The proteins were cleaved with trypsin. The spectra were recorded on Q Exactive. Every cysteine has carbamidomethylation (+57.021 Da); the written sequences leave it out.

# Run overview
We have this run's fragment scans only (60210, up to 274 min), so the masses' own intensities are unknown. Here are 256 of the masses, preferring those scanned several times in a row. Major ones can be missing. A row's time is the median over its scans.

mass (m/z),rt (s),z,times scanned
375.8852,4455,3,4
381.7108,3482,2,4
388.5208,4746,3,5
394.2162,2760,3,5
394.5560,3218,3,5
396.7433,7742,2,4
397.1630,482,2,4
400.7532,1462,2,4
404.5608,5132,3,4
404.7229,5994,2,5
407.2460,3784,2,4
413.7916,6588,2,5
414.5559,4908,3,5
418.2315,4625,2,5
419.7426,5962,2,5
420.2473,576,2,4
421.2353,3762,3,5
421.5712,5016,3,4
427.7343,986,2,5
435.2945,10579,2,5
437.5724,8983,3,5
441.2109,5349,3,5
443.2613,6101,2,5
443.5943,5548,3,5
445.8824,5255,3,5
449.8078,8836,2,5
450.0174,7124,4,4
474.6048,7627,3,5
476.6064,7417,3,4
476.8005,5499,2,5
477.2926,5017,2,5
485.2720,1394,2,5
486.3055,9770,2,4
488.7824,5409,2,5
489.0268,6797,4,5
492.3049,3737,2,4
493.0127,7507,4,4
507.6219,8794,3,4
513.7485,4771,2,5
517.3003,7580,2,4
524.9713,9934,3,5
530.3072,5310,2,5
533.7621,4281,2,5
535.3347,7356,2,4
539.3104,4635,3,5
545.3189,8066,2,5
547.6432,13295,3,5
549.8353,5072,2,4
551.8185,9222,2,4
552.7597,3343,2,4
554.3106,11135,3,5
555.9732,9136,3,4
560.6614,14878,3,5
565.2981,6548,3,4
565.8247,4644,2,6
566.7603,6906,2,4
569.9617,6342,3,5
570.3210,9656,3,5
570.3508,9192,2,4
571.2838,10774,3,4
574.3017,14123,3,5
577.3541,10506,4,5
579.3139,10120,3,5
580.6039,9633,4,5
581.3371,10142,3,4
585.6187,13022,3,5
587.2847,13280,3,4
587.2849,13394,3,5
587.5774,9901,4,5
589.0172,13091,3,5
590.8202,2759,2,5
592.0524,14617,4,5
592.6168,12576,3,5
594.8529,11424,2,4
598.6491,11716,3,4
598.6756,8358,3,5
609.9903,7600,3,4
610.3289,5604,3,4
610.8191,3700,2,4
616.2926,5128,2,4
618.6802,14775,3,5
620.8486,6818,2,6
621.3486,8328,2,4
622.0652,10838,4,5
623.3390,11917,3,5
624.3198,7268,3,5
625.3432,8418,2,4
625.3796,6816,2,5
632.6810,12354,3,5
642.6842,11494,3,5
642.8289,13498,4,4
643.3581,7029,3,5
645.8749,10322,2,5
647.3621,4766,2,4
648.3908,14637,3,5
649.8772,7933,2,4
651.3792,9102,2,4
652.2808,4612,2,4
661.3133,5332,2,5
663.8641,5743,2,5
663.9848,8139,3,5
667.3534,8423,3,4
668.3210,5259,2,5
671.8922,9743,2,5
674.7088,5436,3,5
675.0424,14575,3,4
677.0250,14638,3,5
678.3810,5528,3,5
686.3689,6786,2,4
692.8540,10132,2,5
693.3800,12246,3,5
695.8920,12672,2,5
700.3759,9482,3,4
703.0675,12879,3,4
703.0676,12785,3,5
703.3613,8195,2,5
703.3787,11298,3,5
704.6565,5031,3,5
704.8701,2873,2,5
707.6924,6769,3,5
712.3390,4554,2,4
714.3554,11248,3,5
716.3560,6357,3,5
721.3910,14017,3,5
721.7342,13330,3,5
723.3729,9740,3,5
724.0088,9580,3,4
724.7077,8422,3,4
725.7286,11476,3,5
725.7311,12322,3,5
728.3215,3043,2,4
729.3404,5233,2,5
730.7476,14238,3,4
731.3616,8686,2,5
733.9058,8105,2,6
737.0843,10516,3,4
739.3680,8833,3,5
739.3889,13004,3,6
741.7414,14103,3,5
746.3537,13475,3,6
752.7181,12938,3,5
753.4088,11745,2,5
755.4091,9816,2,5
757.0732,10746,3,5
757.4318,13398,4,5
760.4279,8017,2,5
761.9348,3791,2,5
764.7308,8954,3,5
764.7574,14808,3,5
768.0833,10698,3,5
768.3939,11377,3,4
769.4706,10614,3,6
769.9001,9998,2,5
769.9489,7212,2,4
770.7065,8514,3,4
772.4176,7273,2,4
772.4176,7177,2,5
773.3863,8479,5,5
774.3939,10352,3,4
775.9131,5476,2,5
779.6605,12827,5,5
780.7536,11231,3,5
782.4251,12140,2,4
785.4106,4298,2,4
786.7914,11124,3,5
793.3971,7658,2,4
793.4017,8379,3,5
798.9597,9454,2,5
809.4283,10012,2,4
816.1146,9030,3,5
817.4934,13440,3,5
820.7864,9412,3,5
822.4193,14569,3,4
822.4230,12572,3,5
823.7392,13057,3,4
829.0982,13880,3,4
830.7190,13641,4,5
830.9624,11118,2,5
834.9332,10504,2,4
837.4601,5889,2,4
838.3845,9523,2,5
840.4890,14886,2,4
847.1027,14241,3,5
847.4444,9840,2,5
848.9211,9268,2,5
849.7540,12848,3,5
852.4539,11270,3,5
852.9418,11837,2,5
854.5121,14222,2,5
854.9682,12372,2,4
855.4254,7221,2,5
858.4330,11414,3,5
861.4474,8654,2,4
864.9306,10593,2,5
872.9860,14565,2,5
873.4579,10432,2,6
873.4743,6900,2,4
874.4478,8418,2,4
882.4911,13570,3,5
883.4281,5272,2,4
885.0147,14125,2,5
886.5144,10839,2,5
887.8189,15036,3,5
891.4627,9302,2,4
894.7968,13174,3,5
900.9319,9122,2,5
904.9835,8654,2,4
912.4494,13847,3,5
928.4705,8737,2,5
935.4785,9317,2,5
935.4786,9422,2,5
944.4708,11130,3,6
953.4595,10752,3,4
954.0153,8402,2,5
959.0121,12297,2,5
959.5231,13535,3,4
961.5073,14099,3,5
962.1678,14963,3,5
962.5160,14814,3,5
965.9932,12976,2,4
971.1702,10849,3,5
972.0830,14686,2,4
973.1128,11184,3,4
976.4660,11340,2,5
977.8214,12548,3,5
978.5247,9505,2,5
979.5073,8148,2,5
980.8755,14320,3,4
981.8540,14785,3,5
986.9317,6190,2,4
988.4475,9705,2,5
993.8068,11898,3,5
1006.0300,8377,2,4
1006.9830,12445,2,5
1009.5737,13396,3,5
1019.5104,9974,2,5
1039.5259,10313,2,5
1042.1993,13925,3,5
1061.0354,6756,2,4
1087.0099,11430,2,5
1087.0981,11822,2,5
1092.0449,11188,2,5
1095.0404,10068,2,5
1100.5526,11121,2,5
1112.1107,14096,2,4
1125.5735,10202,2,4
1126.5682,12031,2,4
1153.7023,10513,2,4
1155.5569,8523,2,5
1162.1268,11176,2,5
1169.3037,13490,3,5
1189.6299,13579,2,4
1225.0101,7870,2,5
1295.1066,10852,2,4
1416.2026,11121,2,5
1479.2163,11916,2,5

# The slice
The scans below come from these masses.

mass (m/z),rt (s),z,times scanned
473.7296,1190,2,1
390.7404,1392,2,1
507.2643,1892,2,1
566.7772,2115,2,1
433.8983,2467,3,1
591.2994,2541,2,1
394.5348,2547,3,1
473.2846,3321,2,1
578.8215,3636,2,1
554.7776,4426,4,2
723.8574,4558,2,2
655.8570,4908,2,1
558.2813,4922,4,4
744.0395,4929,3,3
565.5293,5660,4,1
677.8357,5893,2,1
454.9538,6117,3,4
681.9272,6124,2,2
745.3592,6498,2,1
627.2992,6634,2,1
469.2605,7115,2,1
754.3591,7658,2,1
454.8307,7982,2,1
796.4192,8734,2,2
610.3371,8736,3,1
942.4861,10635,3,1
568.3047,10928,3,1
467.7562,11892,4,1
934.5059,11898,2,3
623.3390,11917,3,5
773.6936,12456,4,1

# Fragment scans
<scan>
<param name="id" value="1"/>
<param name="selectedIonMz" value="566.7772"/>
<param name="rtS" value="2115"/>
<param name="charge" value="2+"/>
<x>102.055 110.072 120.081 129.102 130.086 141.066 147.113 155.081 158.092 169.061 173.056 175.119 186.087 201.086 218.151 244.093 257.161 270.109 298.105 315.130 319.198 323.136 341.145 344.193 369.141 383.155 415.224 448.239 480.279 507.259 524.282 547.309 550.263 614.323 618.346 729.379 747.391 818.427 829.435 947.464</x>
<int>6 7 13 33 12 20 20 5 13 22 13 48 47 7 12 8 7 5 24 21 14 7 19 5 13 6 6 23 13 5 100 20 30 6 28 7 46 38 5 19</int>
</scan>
Fragment assignments: 102.055 -> imm(E), 129.102 -> y1-H2O, 130.086 -> y1-NH3, 147.113 -> y1, 158.092 -> a2, 169.061 -> b2-NH3, 186.087 -> b2, 201.086 -> int. EA, 218.151 -> y2, 244.093 -> int. NE, 298.105 -> b3-NH3, 315.130 -> b3, 319.198 -> y3, 369.141 -> b4-NH3, 448.239 -> y4, 547.309 -> y5, 618.346 -> y6, 729.379 -> y7-H2O, 747.391 -> y7, 818.427 -> y8, 947.464 -> y9
Candidates:
#1 ANEAEAVETAK - 99%

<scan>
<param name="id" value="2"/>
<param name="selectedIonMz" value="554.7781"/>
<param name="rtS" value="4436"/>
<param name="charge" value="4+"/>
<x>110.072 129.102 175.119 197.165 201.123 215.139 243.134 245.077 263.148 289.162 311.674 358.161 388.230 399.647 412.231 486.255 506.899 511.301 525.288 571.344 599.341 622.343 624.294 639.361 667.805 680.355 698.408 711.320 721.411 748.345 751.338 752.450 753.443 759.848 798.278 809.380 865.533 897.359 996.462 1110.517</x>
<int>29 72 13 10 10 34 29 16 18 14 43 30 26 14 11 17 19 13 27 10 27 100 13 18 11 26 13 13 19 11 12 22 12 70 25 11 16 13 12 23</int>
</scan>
Fragment assignments: 110.072 -> imm(H), 175.119 -> y1, 215.139 -> int. LE-CO, 243.134 -> int. LE, 245.077 -> int. ED, 263.148 -> y4(2+), 289.162 -> y2, 311.674 -> y5(2+), 358.161 -> int. LED, 388.230 -> y3, 486.255 -> b4, 506.899 -> y13(3+), 525.288 -> y4, 571.344 -> a5, 599.341 -> b5, 622.343 -> y5, 624.294 -> y10(2+), 667.805 -> y11(2+), 698.408 -> b6, 711.320 -> y12(2+), 721.411 -> y6, 748.345 -> b13(2+), 751.338 -> y13-NH3(2+), 759.848 -> y13(2+), 809.380 -> y14(2+), 996.462 -> y8, 1110.517 -> y9
Candidates:
#1 KLEDIVPSSHNCDVPHVNR - 99%

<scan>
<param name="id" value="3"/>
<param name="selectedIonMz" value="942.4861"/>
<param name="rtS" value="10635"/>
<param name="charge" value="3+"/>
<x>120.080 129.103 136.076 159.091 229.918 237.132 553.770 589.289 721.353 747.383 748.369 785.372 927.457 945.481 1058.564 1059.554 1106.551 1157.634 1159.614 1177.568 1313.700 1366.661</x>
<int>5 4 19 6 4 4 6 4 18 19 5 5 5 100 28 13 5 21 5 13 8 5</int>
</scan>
Fragment assignments: 136.076 -> imm(Y), 159.091 -> imm(W), 237.132 -> b2, 553.770 -> b9(2+), 589.289 -> b10(2+), 721.353 -> b6, 747.383 -> y6, 785.372 -> b14(2+), 927.457 -> y8-H2O, 945.481 -> y8, 1058.564 -> y9, 1106.551 -> b9, 1157.634 -> y10, 1177.568 -> b10, 1313.700 -> y12
Candidates:
#1 VHQENIWQAAYTAGVVLPTPITTCR - 90%

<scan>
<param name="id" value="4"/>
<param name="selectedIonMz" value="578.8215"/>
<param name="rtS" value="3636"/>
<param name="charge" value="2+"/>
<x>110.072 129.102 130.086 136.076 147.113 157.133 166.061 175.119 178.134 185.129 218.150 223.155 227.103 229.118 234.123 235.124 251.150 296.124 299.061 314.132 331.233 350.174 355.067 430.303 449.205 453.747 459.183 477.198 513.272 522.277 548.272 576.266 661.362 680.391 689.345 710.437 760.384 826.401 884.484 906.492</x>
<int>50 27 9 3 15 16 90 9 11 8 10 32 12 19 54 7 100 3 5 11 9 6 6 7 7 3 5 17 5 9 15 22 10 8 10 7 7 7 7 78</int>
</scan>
Fragment assignments: nothing assigned
Candidates: not identified

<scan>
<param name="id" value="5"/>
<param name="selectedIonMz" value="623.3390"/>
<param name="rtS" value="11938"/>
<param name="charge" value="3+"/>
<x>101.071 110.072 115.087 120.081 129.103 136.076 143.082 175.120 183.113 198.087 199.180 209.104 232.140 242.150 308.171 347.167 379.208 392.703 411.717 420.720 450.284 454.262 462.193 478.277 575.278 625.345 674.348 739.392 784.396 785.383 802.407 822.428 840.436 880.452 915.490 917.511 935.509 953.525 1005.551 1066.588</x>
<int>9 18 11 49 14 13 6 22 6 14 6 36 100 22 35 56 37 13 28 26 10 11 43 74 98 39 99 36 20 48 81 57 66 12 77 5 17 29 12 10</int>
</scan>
Fragment assignments: 101.071 -> imm(Q), 110.072 -> imm(H), 120.081 -> imm(F), 175.120 -> y1, 209.104 -> b2, 232.140 -> y2, 242.150 -> int. LQ, 308.171 -> b3, 347.167 -> y3, 379.208 -> b4, 392.703 -> y7-H2O(2+), 411.717 -> b8-H2O(2+), 420.720 -> b8(2+), 450.284 -> a5, 462.193 -> y4, 478.277 -> b5, 575.278 -> y5, 625.345 -> b6, 674.348 -> y6, 739.392 -> b7, 784.396 -> y7-H2O, 785.383 -> y7-NH3, 802.407 -> y7, 822.428 -> b8-H2O, 840.436 -> b8, 915.490 -> y8, 935.509 -> b9-H2O, 953.525 -> b9
Candidates:
#1 AHVAVFNTLLQVLDDGR - 99%

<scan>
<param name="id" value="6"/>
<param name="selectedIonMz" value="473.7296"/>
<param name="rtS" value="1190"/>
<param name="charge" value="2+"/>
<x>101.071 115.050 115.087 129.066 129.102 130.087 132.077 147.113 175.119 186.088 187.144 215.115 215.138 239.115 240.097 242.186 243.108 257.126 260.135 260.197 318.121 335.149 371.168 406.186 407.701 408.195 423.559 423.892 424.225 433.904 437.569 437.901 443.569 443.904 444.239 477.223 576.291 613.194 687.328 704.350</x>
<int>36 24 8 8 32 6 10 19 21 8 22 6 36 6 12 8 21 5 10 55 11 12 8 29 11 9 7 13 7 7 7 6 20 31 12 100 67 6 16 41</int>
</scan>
Fragment assignments: 101.071 -> imm(Q), 115.050 -> b2, 175.119 -> y1, 186.088 -> int. GQ, 215.115 -> a3, 239.115 -> y4(2+), 243.108 -> b3, 257.126 -> int. QQ, 318.121 -> y2-NH3, 335.149 -> y2, 371.168 -> b4, 406.186 -> y3, 408.195 -> y7-NH3(2+), 477.223 -> y4, 576.291 -> y5, 687.328 -> y6-NH3, 704.350 -> y6
Candidates:
#1 GGQQVAACR - 99%

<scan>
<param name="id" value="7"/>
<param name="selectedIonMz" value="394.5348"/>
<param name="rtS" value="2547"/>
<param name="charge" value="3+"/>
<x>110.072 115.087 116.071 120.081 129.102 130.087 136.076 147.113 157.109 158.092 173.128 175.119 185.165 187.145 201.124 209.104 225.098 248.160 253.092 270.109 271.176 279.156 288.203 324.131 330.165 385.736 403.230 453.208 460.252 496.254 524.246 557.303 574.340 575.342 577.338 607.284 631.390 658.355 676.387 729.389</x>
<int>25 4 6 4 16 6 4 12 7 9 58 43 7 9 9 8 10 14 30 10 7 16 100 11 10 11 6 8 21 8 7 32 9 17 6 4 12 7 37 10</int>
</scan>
Fragment assignments: 110.072 -> imm(H), 157.109 -> y1-H2O, 158.092 -> y1-NH3, 173.128 -> a2, 175.119 -> y1, 201.124 -> b2, 209.104 -> int. HA, 225.098 -> int. DH-CO, 253.092 -> int. DH, 270.109 -> int. PGD, 271.176 -> y2-NH3, 279.156 -> y5(2+), 288.203 -> y2, 324.131 -> int. DHA, 403.230 -> y3, 453.208 -> b4, 460.252 -> y4, 496.254 -> a5, 524.246 -> b5, 557.303 -> y5, 607.284 -> b6-H2O, 658.355 -> y6, 729.389 -> y7
Candidates:
#1 SLDHATPGDIR - 99%

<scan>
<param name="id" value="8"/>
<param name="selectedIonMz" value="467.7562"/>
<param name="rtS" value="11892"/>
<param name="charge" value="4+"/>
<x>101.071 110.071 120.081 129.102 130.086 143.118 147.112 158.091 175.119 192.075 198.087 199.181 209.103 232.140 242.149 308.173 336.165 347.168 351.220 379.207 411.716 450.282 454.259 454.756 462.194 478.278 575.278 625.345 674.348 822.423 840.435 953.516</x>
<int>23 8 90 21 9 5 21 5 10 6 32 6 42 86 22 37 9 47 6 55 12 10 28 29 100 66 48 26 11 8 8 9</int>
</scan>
Same neutral mass as scan 5, at another charge. The peaks in common include scan 5's b8, b9, y1, y2, y3, y4, y5 and y6.
Fragment assignments: 101.071 -> imm(Q), 110.071 -> imm(H), 120.081 -> imm(F), 158.091 -> y1-NH3, 175.119 -> y1, 209.103 -> b2, 232.140 -> y2, 242.149 -> int. LQ, 308.173 -> b3, 347.168 -> y3, 379.207 -> b4, 411.716 -> b8-H2O(2+), 450.282 -> a5, 462.194 -> y4, 478.278 -> b5, 575.278 -> y5, 625.345 -> b6, 674.348 -> y6, 822.423 -> b8-H2O, 840.435 -> b8, 953.516 -> b9
Candidates:
#1 AHVAVFNTLLQVLDDGR - 99%

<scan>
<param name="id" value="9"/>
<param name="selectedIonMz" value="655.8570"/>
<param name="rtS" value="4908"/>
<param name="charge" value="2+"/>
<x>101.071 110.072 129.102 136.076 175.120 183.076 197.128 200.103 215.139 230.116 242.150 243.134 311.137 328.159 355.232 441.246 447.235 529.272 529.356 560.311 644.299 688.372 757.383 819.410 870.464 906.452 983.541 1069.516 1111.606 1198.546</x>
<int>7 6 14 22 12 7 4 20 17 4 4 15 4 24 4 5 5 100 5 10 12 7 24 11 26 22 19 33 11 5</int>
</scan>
Fragment assignments: 101.071 -> imm(Q), 175.120 -> y1, 183.076 -> b2-NH3, 200.103 -> b2, 242.150 -> int. QL, 311.137 -> b3-NH3, 328.159 -> b3, 355.232 -> int. QLL, 441.246 -> b4, 529.272 -> y4, 644.299 -> y5, 757.383 -> y6, 870.464 -> y7, 983.541 -> y8, 1111.606 -> y9
Candidates:
#1 AQQLLLDPQER - 99%
Looks chimeric with: IEYSMQLNASR, charge 2, m/z 656.32; its peaks: 243.134 -> b2, 560.311 -> y5, 688.372 -> y6, 819.410 -> y7, 1198.546 -> y10

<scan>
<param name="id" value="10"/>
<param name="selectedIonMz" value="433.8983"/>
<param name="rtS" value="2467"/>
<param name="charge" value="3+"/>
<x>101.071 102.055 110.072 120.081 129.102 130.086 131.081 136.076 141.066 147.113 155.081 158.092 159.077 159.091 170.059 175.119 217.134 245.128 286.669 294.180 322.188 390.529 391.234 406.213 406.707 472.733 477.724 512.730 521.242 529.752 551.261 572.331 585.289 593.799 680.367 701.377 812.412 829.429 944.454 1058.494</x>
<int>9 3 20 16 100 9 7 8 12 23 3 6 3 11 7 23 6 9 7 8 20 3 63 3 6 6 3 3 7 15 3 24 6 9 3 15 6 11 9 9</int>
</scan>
Fragment assignments: 101.071 -> imm(Q), 102.055 -> imm(E), 110.072 -> imm(H), 120.081 -> imm(F), 158.092 -> y1-NH3, 175.119 -> y1, 286.669 -> y4(2+), 322.188 -> y2, 406.213 -> y6-H2O(2+), 406.707 -> y6-NH3(2+), 472.733 -> y7(2+), 521.242 -> y8-NH3(2+), 529.752 -> y8(2+), 572.331 -> y4, 585.289 -> y9-NH3(2+), 593.799 -> y9(2+), 701.377 -> y5, 812.412 -> y6-NH3, 829.429 -> y6, 944.454 -> y7, 1058.494 -> y8
Candidates:
#1 LKNDQEHLFR - 99%

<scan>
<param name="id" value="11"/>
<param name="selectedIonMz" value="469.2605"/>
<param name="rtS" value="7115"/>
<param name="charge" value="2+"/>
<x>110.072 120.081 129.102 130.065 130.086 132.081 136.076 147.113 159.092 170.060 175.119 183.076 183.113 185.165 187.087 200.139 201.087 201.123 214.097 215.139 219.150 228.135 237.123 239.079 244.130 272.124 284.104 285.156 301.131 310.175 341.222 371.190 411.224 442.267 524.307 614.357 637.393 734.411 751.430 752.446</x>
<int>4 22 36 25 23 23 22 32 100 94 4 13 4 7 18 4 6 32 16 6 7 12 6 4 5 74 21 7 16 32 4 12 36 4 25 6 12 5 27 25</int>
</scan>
Fragment assignments: 129.102 -> y1-H2O, 130.086 -> y1-NH3, 136.076 -> imm(Y), 147.113 -> y1, 159.092 -> imm(W), 200.139 -> int. NL-CO, 215.139 -> int. LT, 228.135 -> int. NL, 284.104 -> b2-NH3, 301.131 -> b2, 310.175 -> y2, 411.224 -> y3, 442.267 -> int. NLLT, 524.307 -> y4, 637.393 -> y5, 734.411 -> y6-NH3, 751.430 -> y6
Candidates:
#1 WNLLTYK - 99%

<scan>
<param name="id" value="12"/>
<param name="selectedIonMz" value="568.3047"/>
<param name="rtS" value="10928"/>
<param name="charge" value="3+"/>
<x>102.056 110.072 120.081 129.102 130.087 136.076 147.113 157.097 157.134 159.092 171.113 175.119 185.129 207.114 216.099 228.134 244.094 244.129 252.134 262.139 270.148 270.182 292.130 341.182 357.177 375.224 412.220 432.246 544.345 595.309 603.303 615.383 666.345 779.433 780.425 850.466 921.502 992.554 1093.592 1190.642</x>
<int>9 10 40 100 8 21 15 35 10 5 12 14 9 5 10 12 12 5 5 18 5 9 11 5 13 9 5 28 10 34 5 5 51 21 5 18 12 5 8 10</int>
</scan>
Fragment assignments: nothing assigned
Candidates: none found

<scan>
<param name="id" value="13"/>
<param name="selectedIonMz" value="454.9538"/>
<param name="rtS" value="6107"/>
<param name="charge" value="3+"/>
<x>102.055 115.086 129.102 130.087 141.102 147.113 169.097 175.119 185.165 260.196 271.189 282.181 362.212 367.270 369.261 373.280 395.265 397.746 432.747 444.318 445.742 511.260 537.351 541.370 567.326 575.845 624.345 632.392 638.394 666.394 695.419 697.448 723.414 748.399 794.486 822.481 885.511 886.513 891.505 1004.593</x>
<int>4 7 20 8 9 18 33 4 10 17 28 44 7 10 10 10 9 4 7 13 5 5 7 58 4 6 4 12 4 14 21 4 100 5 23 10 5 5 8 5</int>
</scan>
Fragment assignments: 102.055 -> imm(E), 129.102 -> y1-H2O, 130.087 -> y1-NH3, 141.102 -> int. PA-CO, 147.113 -> y1, 169.097 -> int. PA, 185.165 -> a2, 260.196 -> y2, 271.189 -> y5(2+), 282.181 -> int. PAL, 362.212 -> b7(2+), 369.261 -> b3, 373.280 -> y3, 395.265 -> int. PALL, 444.318 -> y4, 537.351 -> b5, 541.370 -> y5, 575.845 -> y11(2+), 632.392 -> y12(2+), 638.394 -> a6, 666.394 -> b6, 695.419 -> a7, 723.414 -> b7, 794.486 -> a8, 822.481 -> b8
Candidates:
#1 VLRPAEGVPALLK - 99%

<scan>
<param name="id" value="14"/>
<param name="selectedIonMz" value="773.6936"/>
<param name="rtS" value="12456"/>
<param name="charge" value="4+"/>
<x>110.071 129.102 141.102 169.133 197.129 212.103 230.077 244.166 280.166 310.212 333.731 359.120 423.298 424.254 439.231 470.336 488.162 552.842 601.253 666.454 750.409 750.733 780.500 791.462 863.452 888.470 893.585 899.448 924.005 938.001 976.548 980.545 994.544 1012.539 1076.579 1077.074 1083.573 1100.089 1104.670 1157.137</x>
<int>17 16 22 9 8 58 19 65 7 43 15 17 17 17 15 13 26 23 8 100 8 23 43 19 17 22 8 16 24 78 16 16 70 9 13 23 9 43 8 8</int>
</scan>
Fragment assignments: 110.071 -> imm(H), 129.102 -> y1-H2O, 169.133 -> int. PV-CO, 197.129 -> int. PV, 212.103 -> int. PN, 230.077 -> b2, 244.166 -> y2, 310.212 -> int. VLP, 333.731 -> y6(2+), 359.120 -> b3, 423.298 -> int. PVLL, 424.254 -> int. VLPN, 439.231 -> int. PNIN, 470.336 -> y4, 488.162 -> b4, 552.842 -> y10(2+), 601.253 -> b5, 666.454 -> y6, 780.500 -> y7, 888.470 -> b18(2+), 893.585 -> y8, 899.448 -> b8, 938.001 -> b19(2+), 994.544 -> b20(2+), 1012.539 -> b9, 1083.573 -> b10, 1100.089 -> b22(2+), 1104.670 -> y10
Candidates:
#1 NDEELGKLLAGVTIAHGGVLPNINPVLLPK - 99%

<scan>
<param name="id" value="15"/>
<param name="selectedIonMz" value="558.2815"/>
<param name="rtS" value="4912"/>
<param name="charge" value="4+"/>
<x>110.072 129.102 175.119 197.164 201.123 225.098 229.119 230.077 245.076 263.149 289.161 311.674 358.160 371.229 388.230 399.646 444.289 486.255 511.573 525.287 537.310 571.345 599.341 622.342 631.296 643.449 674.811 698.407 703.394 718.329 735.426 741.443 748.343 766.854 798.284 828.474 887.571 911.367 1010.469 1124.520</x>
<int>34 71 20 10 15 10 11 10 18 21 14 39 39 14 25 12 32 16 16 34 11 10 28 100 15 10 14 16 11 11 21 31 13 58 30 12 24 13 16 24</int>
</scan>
Fragment assignments: nothing assigned
Candidates: unknown

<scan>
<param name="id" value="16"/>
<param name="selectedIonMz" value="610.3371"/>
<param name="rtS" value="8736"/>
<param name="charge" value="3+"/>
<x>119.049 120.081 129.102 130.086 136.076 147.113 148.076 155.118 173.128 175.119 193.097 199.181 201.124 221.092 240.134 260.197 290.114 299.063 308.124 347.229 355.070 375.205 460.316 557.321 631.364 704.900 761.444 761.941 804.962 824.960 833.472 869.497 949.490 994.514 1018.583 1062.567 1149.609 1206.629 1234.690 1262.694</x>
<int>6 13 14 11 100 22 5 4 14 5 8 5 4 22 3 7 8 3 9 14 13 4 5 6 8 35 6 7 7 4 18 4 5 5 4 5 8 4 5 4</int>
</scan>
Fragment assignments: 120.081 -> imm(F), 129.102 -> y1-H2O, 130.086 -> y1-NH3, 136.076 -> imm(Y), 147.113 -> y1, 173.128 -> int. SI-CO, 193.097 -> a2, 201.124 -> int. SI, 221.092 -> b2, 260.197 -> y2, 290.114 -> b3-H2O, 308.124 -> b3, 347.229 -> y3, 460.316 -> y4, 631.364 -> y11(2+), 704.900 -> y12(2+), 761.444 -> y13(2+), 761.941 -> y13(2+)+i, 804.962 -> y14(2+), 824.960 -> y15-NH3(2+), 833.472 -> y15(2+), 1018.583 -> y9, 1206.629 -> b11
Candidates:
#1 YGSIFSRPQGLYISLK - 99%

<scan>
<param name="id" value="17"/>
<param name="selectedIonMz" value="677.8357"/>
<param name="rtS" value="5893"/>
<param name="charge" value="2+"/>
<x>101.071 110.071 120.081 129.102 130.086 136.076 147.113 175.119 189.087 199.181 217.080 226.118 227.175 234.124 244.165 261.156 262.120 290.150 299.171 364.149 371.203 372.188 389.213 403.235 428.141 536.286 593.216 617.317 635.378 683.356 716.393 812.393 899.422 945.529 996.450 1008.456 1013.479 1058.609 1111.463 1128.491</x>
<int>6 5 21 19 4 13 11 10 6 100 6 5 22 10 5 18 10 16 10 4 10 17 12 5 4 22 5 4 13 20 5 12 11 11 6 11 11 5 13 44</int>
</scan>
Fragment assignments: 101.071 -> imm(Q), 120.081 -> imm(F), 129.102 -> y1-H2O, 130.086 -> y1-NH3, 147.113 -> y1, 189.087 -> int. SE-CO, 199.181 -> a2, 217.080 -> int. SE, 227.175 -> b2, 261.156 -> y2, 364.149 -> int. SEF, 371.203 -> y3-H2O, 372.188 -> y3-NH3, 389.213 -> y3, 536.286 -> y4, 683.356 -> y5, 812.393 -> y6, 899.422 -> y7, 996.450 -> y8-NH3, 1013.479 -> y8, 1111.463 -> y9-NH3, 1128.491 -> y9
Candidates:
#1 LIDNSEFFQNK - 99%

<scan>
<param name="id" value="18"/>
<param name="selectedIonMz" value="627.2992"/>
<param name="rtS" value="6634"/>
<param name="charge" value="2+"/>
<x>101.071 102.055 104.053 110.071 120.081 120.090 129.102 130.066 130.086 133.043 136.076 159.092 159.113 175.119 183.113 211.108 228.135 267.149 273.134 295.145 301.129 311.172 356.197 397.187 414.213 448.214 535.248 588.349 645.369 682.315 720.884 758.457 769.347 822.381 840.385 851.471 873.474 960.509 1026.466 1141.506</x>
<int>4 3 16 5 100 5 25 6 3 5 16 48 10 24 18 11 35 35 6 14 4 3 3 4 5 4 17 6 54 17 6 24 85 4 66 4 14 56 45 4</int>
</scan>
Fragment assignments: 102.055 -> imm(E), 120.081 -> imm(F), 159.092 -> imm(W), 175.119 -> y1, 211.108 -> b2-NH3, 228.135 -> b2, 273.134 -> int. NW-CO, 301.129 -> int. NW, 397.187 -> b3-NH3, 414.213 -> b3, 448.214 -> y4, 535.248 -> y5, 682.315 -> y6, 769.347 -> y7, 822.381 -> y8-H2O, 840.385 -> y8, 1026.466 -> y9
Candidates:
#1 LNWASFSSGER - 99%

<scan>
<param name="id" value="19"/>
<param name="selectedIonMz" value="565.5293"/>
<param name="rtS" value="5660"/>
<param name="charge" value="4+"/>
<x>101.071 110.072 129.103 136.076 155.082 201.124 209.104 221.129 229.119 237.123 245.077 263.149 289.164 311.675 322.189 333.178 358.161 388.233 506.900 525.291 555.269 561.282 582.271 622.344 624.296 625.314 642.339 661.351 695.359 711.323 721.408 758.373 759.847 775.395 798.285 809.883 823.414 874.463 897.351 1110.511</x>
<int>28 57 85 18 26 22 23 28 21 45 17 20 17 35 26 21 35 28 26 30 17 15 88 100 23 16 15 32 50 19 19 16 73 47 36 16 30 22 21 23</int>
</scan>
Fragment assignments: 110.072 -> imm(H), 201.124 -> int. DI-CO, 229.119 -> int. DI, 245.077 -> int. ED, 263.149 -> y4(2+), 289.164 -> y2, 311.675 -> y5(2+), 358.161 -> int. LED, 388.233 -> y3, 506.900 -> y13(3+), 525.291 -> y4, 561.282 -> parent-NH3(4+), 622.344 -> y5, 624.296 -> y10(2+), 625.314 -> b5-NH3, 642.339 -> b5, 711.323 -> y12(2+), 721.408 -> y6, 759.847 -> y13(2+), 1110.511 -> y9
Candidates:
#1 (carb)-KLEDIVPSSHNCDVPHVNR - 25%

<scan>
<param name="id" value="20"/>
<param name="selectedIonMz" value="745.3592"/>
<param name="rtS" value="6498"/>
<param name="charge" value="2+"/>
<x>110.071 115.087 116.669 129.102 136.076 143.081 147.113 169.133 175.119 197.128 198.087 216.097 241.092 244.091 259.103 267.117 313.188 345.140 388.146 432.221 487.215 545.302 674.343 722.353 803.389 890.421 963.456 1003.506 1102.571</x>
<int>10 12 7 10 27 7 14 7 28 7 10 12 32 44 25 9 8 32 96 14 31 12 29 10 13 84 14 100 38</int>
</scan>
Fragment assignments: 175.119 -> y1, 216.097 -> int. NE-CO, 241.092 -> b2-H2O, 244.091 -> int. NE, 259.103 -> b2, 388.146 -> b3, 432.221 -> y3, 487.215 -> b4, 545.302 -> y4, 674.343 -> y5, 803.389 -> y6, 890.421 -> y7, 1003.506 -> y8, 1102.571 -> y9
Candidates:
#1 (carb)-TNEVLSEEIQER - 90%

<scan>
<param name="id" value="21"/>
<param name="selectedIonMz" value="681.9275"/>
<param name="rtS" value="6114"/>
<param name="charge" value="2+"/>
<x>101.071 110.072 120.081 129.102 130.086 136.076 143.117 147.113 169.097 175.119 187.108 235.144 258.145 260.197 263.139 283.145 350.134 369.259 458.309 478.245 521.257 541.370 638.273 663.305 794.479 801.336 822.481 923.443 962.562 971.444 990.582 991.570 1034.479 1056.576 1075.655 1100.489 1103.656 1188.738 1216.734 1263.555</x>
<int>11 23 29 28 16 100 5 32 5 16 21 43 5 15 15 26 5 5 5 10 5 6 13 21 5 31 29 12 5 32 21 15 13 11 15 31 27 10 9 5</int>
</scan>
Same neutral mass as scan 13, at another charge and at about the same time. The peaks in common include that scan's b3, b8, y1, y2 and y5.
Fragment assignments: 129.102 -> y1-H2O, 130.086 -> y1-NH3, 147.113 -> y1, 260.197 -> y2, 369.259 -> b3, 541.370 -> y5, 822.481 -> b8, 990.582 -> b10, 1075.655 -> a11, 1103.656 -> b11, 1188.738 -> a12, 1216.734 -> b12
Candidates:
#1 VLRPAEGVPALLK - 90%
Looks chimeric with: VYEGLYCMATR, charge 2, m/z 681.81; its peaks: 175.119 -> y1, 263.139 -> b2, 478.245 -> y4, 638.273 -> y5, 801.336 -> y6, 971.444 -> y8, 1100.489 -> y9, 1263.555 -> y10

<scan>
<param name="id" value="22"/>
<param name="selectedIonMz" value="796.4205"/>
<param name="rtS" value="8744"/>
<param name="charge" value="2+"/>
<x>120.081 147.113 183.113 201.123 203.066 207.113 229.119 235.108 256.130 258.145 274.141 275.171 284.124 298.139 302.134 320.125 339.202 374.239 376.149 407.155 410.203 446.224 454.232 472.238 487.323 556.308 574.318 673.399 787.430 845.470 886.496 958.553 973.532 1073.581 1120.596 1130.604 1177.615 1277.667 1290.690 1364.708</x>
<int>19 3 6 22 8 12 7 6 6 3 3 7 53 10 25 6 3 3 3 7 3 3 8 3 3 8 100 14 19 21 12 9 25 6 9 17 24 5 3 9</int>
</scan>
Fragment assignments: 120.081 -> imm(F), 147.113 -> y1, 201.123 -> y2-NH3, 203.066 -> b2, 207.113 -> int. FS-CO, 235.108 -> int. FS, 256.130 -> int. PGT, 274.141 -> a3, 284.124 -> b3-H2O, 302.134 -> b3, 454.232 -> b5-H2O, 472.238 -> b5, 556.308 -> y6-H2O, 574.318 -> y6, 787.430 -> y8, 886.496 -> y9, 973.532 -> y10, 1120.596 -> y11, 1177.615 -> y12
Candidates:
#1 DSVLGFSVNVPGTTAK - 99%

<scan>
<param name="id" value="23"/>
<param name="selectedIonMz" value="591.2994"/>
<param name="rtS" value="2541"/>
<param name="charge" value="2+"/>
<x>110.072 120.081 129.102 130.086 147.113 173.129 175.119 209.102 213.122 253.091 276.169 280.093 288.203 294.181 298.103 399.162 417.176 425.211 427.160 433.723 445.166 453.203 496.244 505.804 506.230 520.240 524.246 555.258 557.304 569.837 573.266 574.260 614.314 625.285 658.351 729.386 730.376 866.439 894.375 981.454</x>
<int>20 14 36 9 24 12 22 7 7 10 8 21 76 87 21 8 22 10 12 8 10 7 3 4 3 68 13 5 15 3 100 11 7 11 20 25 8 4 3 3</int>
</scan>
The same neutral mass as scan 7, in a different charge state and at about the same time. The peaks in common include scan 7's b4, b5, y1, y2, y5, y6 and y7.
Fragment assignments: 110.072 -> imm(H), 173.129 -> a2, 175.119 -> y1, 288.203 -> y2, 425.211 -> y8-NH3(2+), 433.723 -> y8(2+), 453.203 -> b4, 506.230 -> b5-H2O, 524.246 -> b5, 557.304 -> y5, 625.285 -> b6, 658.351 -> y6, 729.386 -> y7, 866.439 -> y8
Candidates:
#1 SLDHATPGDIR - 99%

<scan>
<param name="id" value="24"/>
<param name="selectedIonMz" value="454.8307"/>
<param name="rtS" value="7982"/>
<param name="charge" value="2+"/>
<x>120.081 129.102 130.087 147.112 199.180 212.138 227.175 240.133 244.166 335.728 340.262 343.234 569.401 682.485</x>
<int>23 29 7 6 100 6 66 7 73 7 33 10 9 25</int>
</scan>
Fragment assignments: 129.102 -> y1-H2O, 130.087 -> y1-NH3, 147.112 -> y1, 199.180 -> a2, 227.175 -> b2, 244.166 -> y2, 340.262 -> b3, 343.234 -> y3, 569.401 -> y5, 682.485 -> y6
Candidates:
#1 LIILIVPK - 50%
#2 ILLLLVPK - 50%
The sequence fits with Ile and with Leu.

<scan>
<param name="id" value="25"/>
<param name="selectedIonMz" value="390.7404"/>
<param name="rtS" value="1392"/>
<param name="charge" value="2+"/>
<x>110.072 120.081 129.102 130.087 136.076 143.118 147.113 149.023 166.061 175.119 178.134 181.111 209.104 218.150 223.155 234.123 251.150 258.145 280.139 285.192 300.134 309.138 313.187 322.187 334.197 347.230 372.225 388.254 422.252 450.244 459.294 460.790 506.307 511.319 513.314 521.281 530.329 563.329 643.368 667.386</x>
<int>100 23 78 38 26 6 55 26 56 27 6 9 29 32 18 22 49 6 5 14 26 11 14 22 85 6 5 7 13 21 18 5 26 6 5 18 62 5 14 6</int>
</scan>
Fragment assignments: 110.072 -> imm(H), 129.102 -> y1-H2O, 130.087 -> y1-NH3, 147.113 -> y1, 209.104 -> int. HA, 218.150 -> y2, 223.155 -> a2, 251.150 -> b2, 280.139 -> int. HAA, 313.187 -> int. AAGI, 322.187 -> b3, 334.197 -> y7(2+), 388.254 -> y4, 422.252 -> a5, 450.244 -> b5, 459.294 -> y5, 530.329 -> y6, 563.329 -> b6, 667.386 -> y7
Candidates:
#1 IHAAGIAK - 99%

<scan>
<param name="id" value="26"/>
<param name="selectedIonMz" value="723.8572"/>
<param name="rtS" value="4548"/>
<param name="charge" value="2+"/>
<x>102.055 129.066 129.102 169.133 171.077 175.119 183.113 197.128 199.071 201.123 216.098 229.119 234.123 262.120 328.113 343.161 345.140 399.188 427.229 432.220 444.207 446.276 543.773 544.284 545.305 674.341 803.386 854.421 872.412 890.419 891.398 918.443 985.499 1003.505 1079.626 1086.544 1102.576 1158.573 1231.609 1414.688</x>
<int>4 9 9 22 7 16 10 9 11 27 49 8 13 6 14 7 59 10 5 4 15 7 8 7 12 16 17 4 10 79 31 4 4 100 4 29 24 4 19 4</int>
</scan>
Relative to scan 20, this peptide measures about 43.00 Da lighter. The peaks in common include scan 20's y1, y3, y4, y5, y6, y7, y8 and y9. Shifted by that mass: scan 20's b2 to 216.098, b3 to 345.140, b4 to 444.207.
Fragment assignments: 102.055 -> imm(E), 175.119 -> y1, 183.113 -> int. LS-H2O, 199.071 -> b2-NH3, 201.123 -> int. LS, 216.098 -> b2, 229.119 -> int. EV, 328.113 -> b3-NH3, 343.161 -> int. NEV, 345.140 -> b3, 432.220 -> y3, 444.207 -> b4, 545.305 -> y4, 674.341 -> y5, 803.386 -> y6, 872.412 -> y7-H2O, 890.419 -> y7, 985.499 -> y8-H2O, 1003.505 -> y8, 1102.576 -> y9, 1231.609 -> y10
Candidates:
#1 TNEVLSEEIQER - 99%

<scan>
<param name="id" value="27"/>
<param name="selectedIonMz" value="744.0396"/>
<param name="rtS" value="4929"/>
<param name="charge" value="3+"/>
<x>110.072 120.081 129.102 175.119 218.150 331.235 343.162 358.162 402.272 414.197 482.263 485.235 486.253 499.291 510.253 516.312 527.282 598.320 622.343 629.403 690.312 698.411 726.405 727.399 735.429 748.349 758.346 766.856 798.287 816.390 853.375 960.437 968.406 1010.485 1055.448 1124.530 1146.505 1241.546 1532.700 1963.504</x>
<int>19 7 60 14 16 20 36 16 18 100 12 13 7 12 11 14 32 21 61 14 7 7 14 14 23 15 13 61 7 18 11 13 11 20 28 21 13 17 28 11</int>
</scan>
Fragment assignments: nothing assigned
Candidates: no peptide assigned

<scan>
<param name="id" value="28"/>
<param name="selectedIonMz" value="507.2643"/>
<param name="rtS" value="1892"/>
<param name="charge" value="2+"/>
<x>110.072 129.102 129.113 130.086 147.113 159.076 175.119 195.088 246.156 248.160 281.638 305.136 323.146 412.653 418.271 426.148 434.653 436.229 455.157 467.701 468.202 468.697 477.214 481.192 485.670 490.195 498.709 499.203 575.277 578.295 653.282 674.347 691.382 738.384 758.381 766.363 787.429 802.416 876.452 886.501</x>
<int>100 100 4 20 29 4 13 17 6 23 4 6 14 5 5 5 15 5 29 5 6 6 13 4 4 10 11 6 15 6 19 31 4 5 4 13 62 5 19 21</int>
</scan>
Fragment assignments: 110.072 -> imm(H), 129.102 -> y1-H2O, 130.086 -> y1-NH3, 147.113 -> y1, 195.088 -> b2, 248.160 -> y2, 305.136 -> b3-H2O, 323.146 -> b3, 418.271 -> y4, 436.229 -> b4, 578.295 -> y5, 653.282 -> b6, 674.347 -> y6-NH3, 691.382 -> y6, 766.363 -> b7, 802.416 -> y7-NH3, 876.452 -> y8
Candidates:
#1 HGQICGLTK - 99%

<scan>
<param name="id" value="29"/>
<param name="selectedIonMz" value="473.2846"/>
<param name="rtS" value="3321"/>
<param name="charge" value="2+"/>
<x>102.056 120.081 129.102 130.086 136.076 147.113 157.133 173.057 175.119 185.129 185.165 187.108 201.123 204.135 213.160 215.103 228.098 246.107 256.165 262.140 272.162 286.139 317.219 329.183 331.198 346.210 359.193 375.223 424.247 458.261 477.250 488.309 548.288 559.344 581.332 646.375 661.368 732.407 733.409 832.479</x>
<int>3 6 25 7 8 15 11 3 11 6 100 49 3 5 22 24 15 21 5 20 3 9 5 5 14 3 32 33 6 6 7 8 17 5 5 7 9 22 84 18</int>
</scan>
Fragment assignments: 129.102 -> y1-H2O, 130.086 -> y1-NH3, 147.113 -> y1, 157.133 -> int. AI-CO, 185.129 -> int. AI, 185.165 -> a2, 187.108 -> int. VS, 213.160 -> b2, 228.098 -> int. SSA-H2O, 246.107 -> int. SSA, 262.140 -> y2, 272.162 -> int. SAI, 359.193 -> int. SSAI, 375.223 -> y3, 458.261 -> b5, 488.309 -> y4, 559.344 -> y5, 646.375 -> y6, 733.409 -> y7, 832.479 -> y8
Candidates:
#1 IVSSAIIDK - 99%

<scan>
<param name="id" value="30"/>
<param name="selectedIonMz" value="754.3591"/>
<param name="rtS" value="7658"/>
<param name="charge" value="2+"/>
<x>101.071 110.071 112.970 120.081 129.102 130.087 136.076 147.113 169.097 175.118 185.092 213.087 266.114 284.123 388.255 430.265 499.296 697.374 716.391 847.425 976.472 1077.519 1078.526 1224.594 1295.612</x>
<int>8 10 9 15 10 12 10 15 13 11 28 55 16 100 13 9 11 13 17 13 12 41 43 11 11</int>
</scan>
Fragment assignments: 101.071 -> imm(Q), 120.081 -> imm(F), 129.102 -> y1-H2O, 130.087 -> y1-NH3, 147.113 -> y1, 169.097 -> int. PA, 185.092 -> a2, 213.087 -> b2, 266.114 -> b3-H2O, 284.123 -> b3, 388.255 -> y3, 716.391 -> y6, 847.425 -> y7, 976.472 -> y8, 1077.519 -> y9, 1078.526 -> y9+i, 1224.594 -> y10, 1295.612 -> y11
Candidates:
#1 DPAFTEMAEQLQK - 99%

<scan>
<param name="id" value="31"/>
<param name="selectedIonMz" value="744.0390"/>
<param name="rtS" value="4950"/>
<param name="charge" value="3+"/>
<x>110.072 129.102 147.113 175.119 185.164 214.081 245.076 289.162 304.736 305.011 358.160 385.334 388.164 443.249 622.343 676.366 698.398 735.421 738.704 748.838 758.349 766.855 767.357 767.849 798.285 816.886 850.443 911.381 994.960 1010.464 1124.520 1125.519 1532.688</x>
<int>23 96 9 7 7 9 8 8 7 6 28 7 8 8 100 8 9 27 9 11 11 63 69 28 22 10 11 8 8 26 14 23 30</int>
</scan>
Fragment assignments: nothing assigned
Candidates: no confident match

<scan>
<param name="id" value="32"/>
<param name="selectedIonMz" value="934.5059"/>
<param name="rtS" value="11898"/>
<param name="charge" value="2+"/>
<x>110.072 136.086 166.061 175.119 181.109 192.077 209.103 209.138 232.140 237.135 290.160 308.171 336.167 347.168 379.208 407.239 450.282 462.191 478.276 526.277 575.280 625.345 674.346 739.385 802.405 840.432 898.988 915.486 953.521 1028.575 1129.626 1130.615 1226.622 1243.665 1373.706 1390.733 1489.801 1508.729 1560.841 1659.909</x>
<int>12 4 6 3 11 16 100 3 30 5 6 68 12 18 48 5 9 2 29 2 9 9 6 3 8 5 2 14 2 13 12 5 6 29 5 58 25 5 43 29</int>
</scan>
The same neutral mass as scan 8, in a different charge state and at about the same time. Shared peaks include that scan's b8, b9, y1, y2, y3, y4, y5 and y6.
Fragment assignments: 110.072 -> imm(H), 175.119 -> y1, 181.109 -> a2, 209.103 -> b2, 209.138 -> int. HV-CO, 232.140 -> y2, 237.135 -> int. HV, 290.160 -> b3-H2O, 308.171 -> b3, 347.168 -> y3, 379.208 -> b4, 407.239 -> int. HVAV, 450.282 -> a5, 462.191 -> y4, 478.276 -> b5, 575.280 -> y5, 625.345 -> b6, 674.346 -> y6, 739.385 -> b7, 802.405 -> y7, 840.432 -> b8, 898.988 -> y16(2+), 915.486 -> y8, 953.521 -> b9, 1028.575 -> y9, 1129.626 -> y10, 1243.665 -> y11, 1373.706 -> y12-NH3, 1390.733 -> y12, 1489.801 -> y13, 1560.841 -> y14, 1659.909 -> y15
Candidates:
#1 AHVAVFNTLLQVLDDGR - 99%

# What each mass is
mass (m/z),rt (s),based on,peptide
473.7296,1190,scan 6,GGQQVAACR
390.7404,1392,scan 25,IHAAGIAK
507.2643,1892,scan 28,HGQICGLTK
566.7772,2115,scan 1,ANEAEAVETAK
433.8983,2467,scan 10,LKNDQEHLFR
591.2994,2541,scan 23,SLDHATPGDIR
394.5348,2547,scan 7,SLDHATPGDIR
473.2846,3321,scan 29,IVSSAIIDK
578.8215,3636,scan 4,unknown
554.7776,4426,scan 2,KLEDIVPSSHNCDVPHVNR
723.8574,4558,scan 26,TNEVLSEEIQER
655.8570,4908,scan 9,AQQLLLDPQER
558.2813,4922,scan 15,unknown
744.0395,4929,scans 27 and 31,unknown
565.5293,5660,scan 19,(carb)-KLEDIVPSSHNCDVPHVNR (only a guess)
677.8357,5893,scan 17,LIDNSEFFQNK
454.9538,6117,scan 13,VLRPAEGVPALLK
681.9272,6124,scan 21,VLRPAEGVPALLK
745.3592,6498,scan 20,(carb)-TNEVLSEEIQER
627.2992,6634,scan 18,LNWASFSSGER
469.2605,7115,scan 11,WNLLTYK
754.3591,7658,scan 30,DPAFTEMAEQLQK
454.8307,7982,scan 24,LIILIVPK (I or L uncertain)
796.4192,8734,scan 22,DSVLGFSVNVPGTTAK
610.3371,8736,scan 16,YGSIFSRPQGLYISLK
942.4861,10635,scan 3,VHQENIWQAAYTAGVVLPTPITTCR
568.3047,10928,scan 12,unknown
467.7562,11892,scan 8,AHVAVFNTLLQVLDDGR
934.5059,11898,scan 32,AHVAVFNTLLQVLDDGR
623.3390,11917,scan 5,AHVAVFNTLLQVLDDGR
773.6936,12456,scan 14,NDEELGKLLAGVTIAHGGVLPNINPVLLPK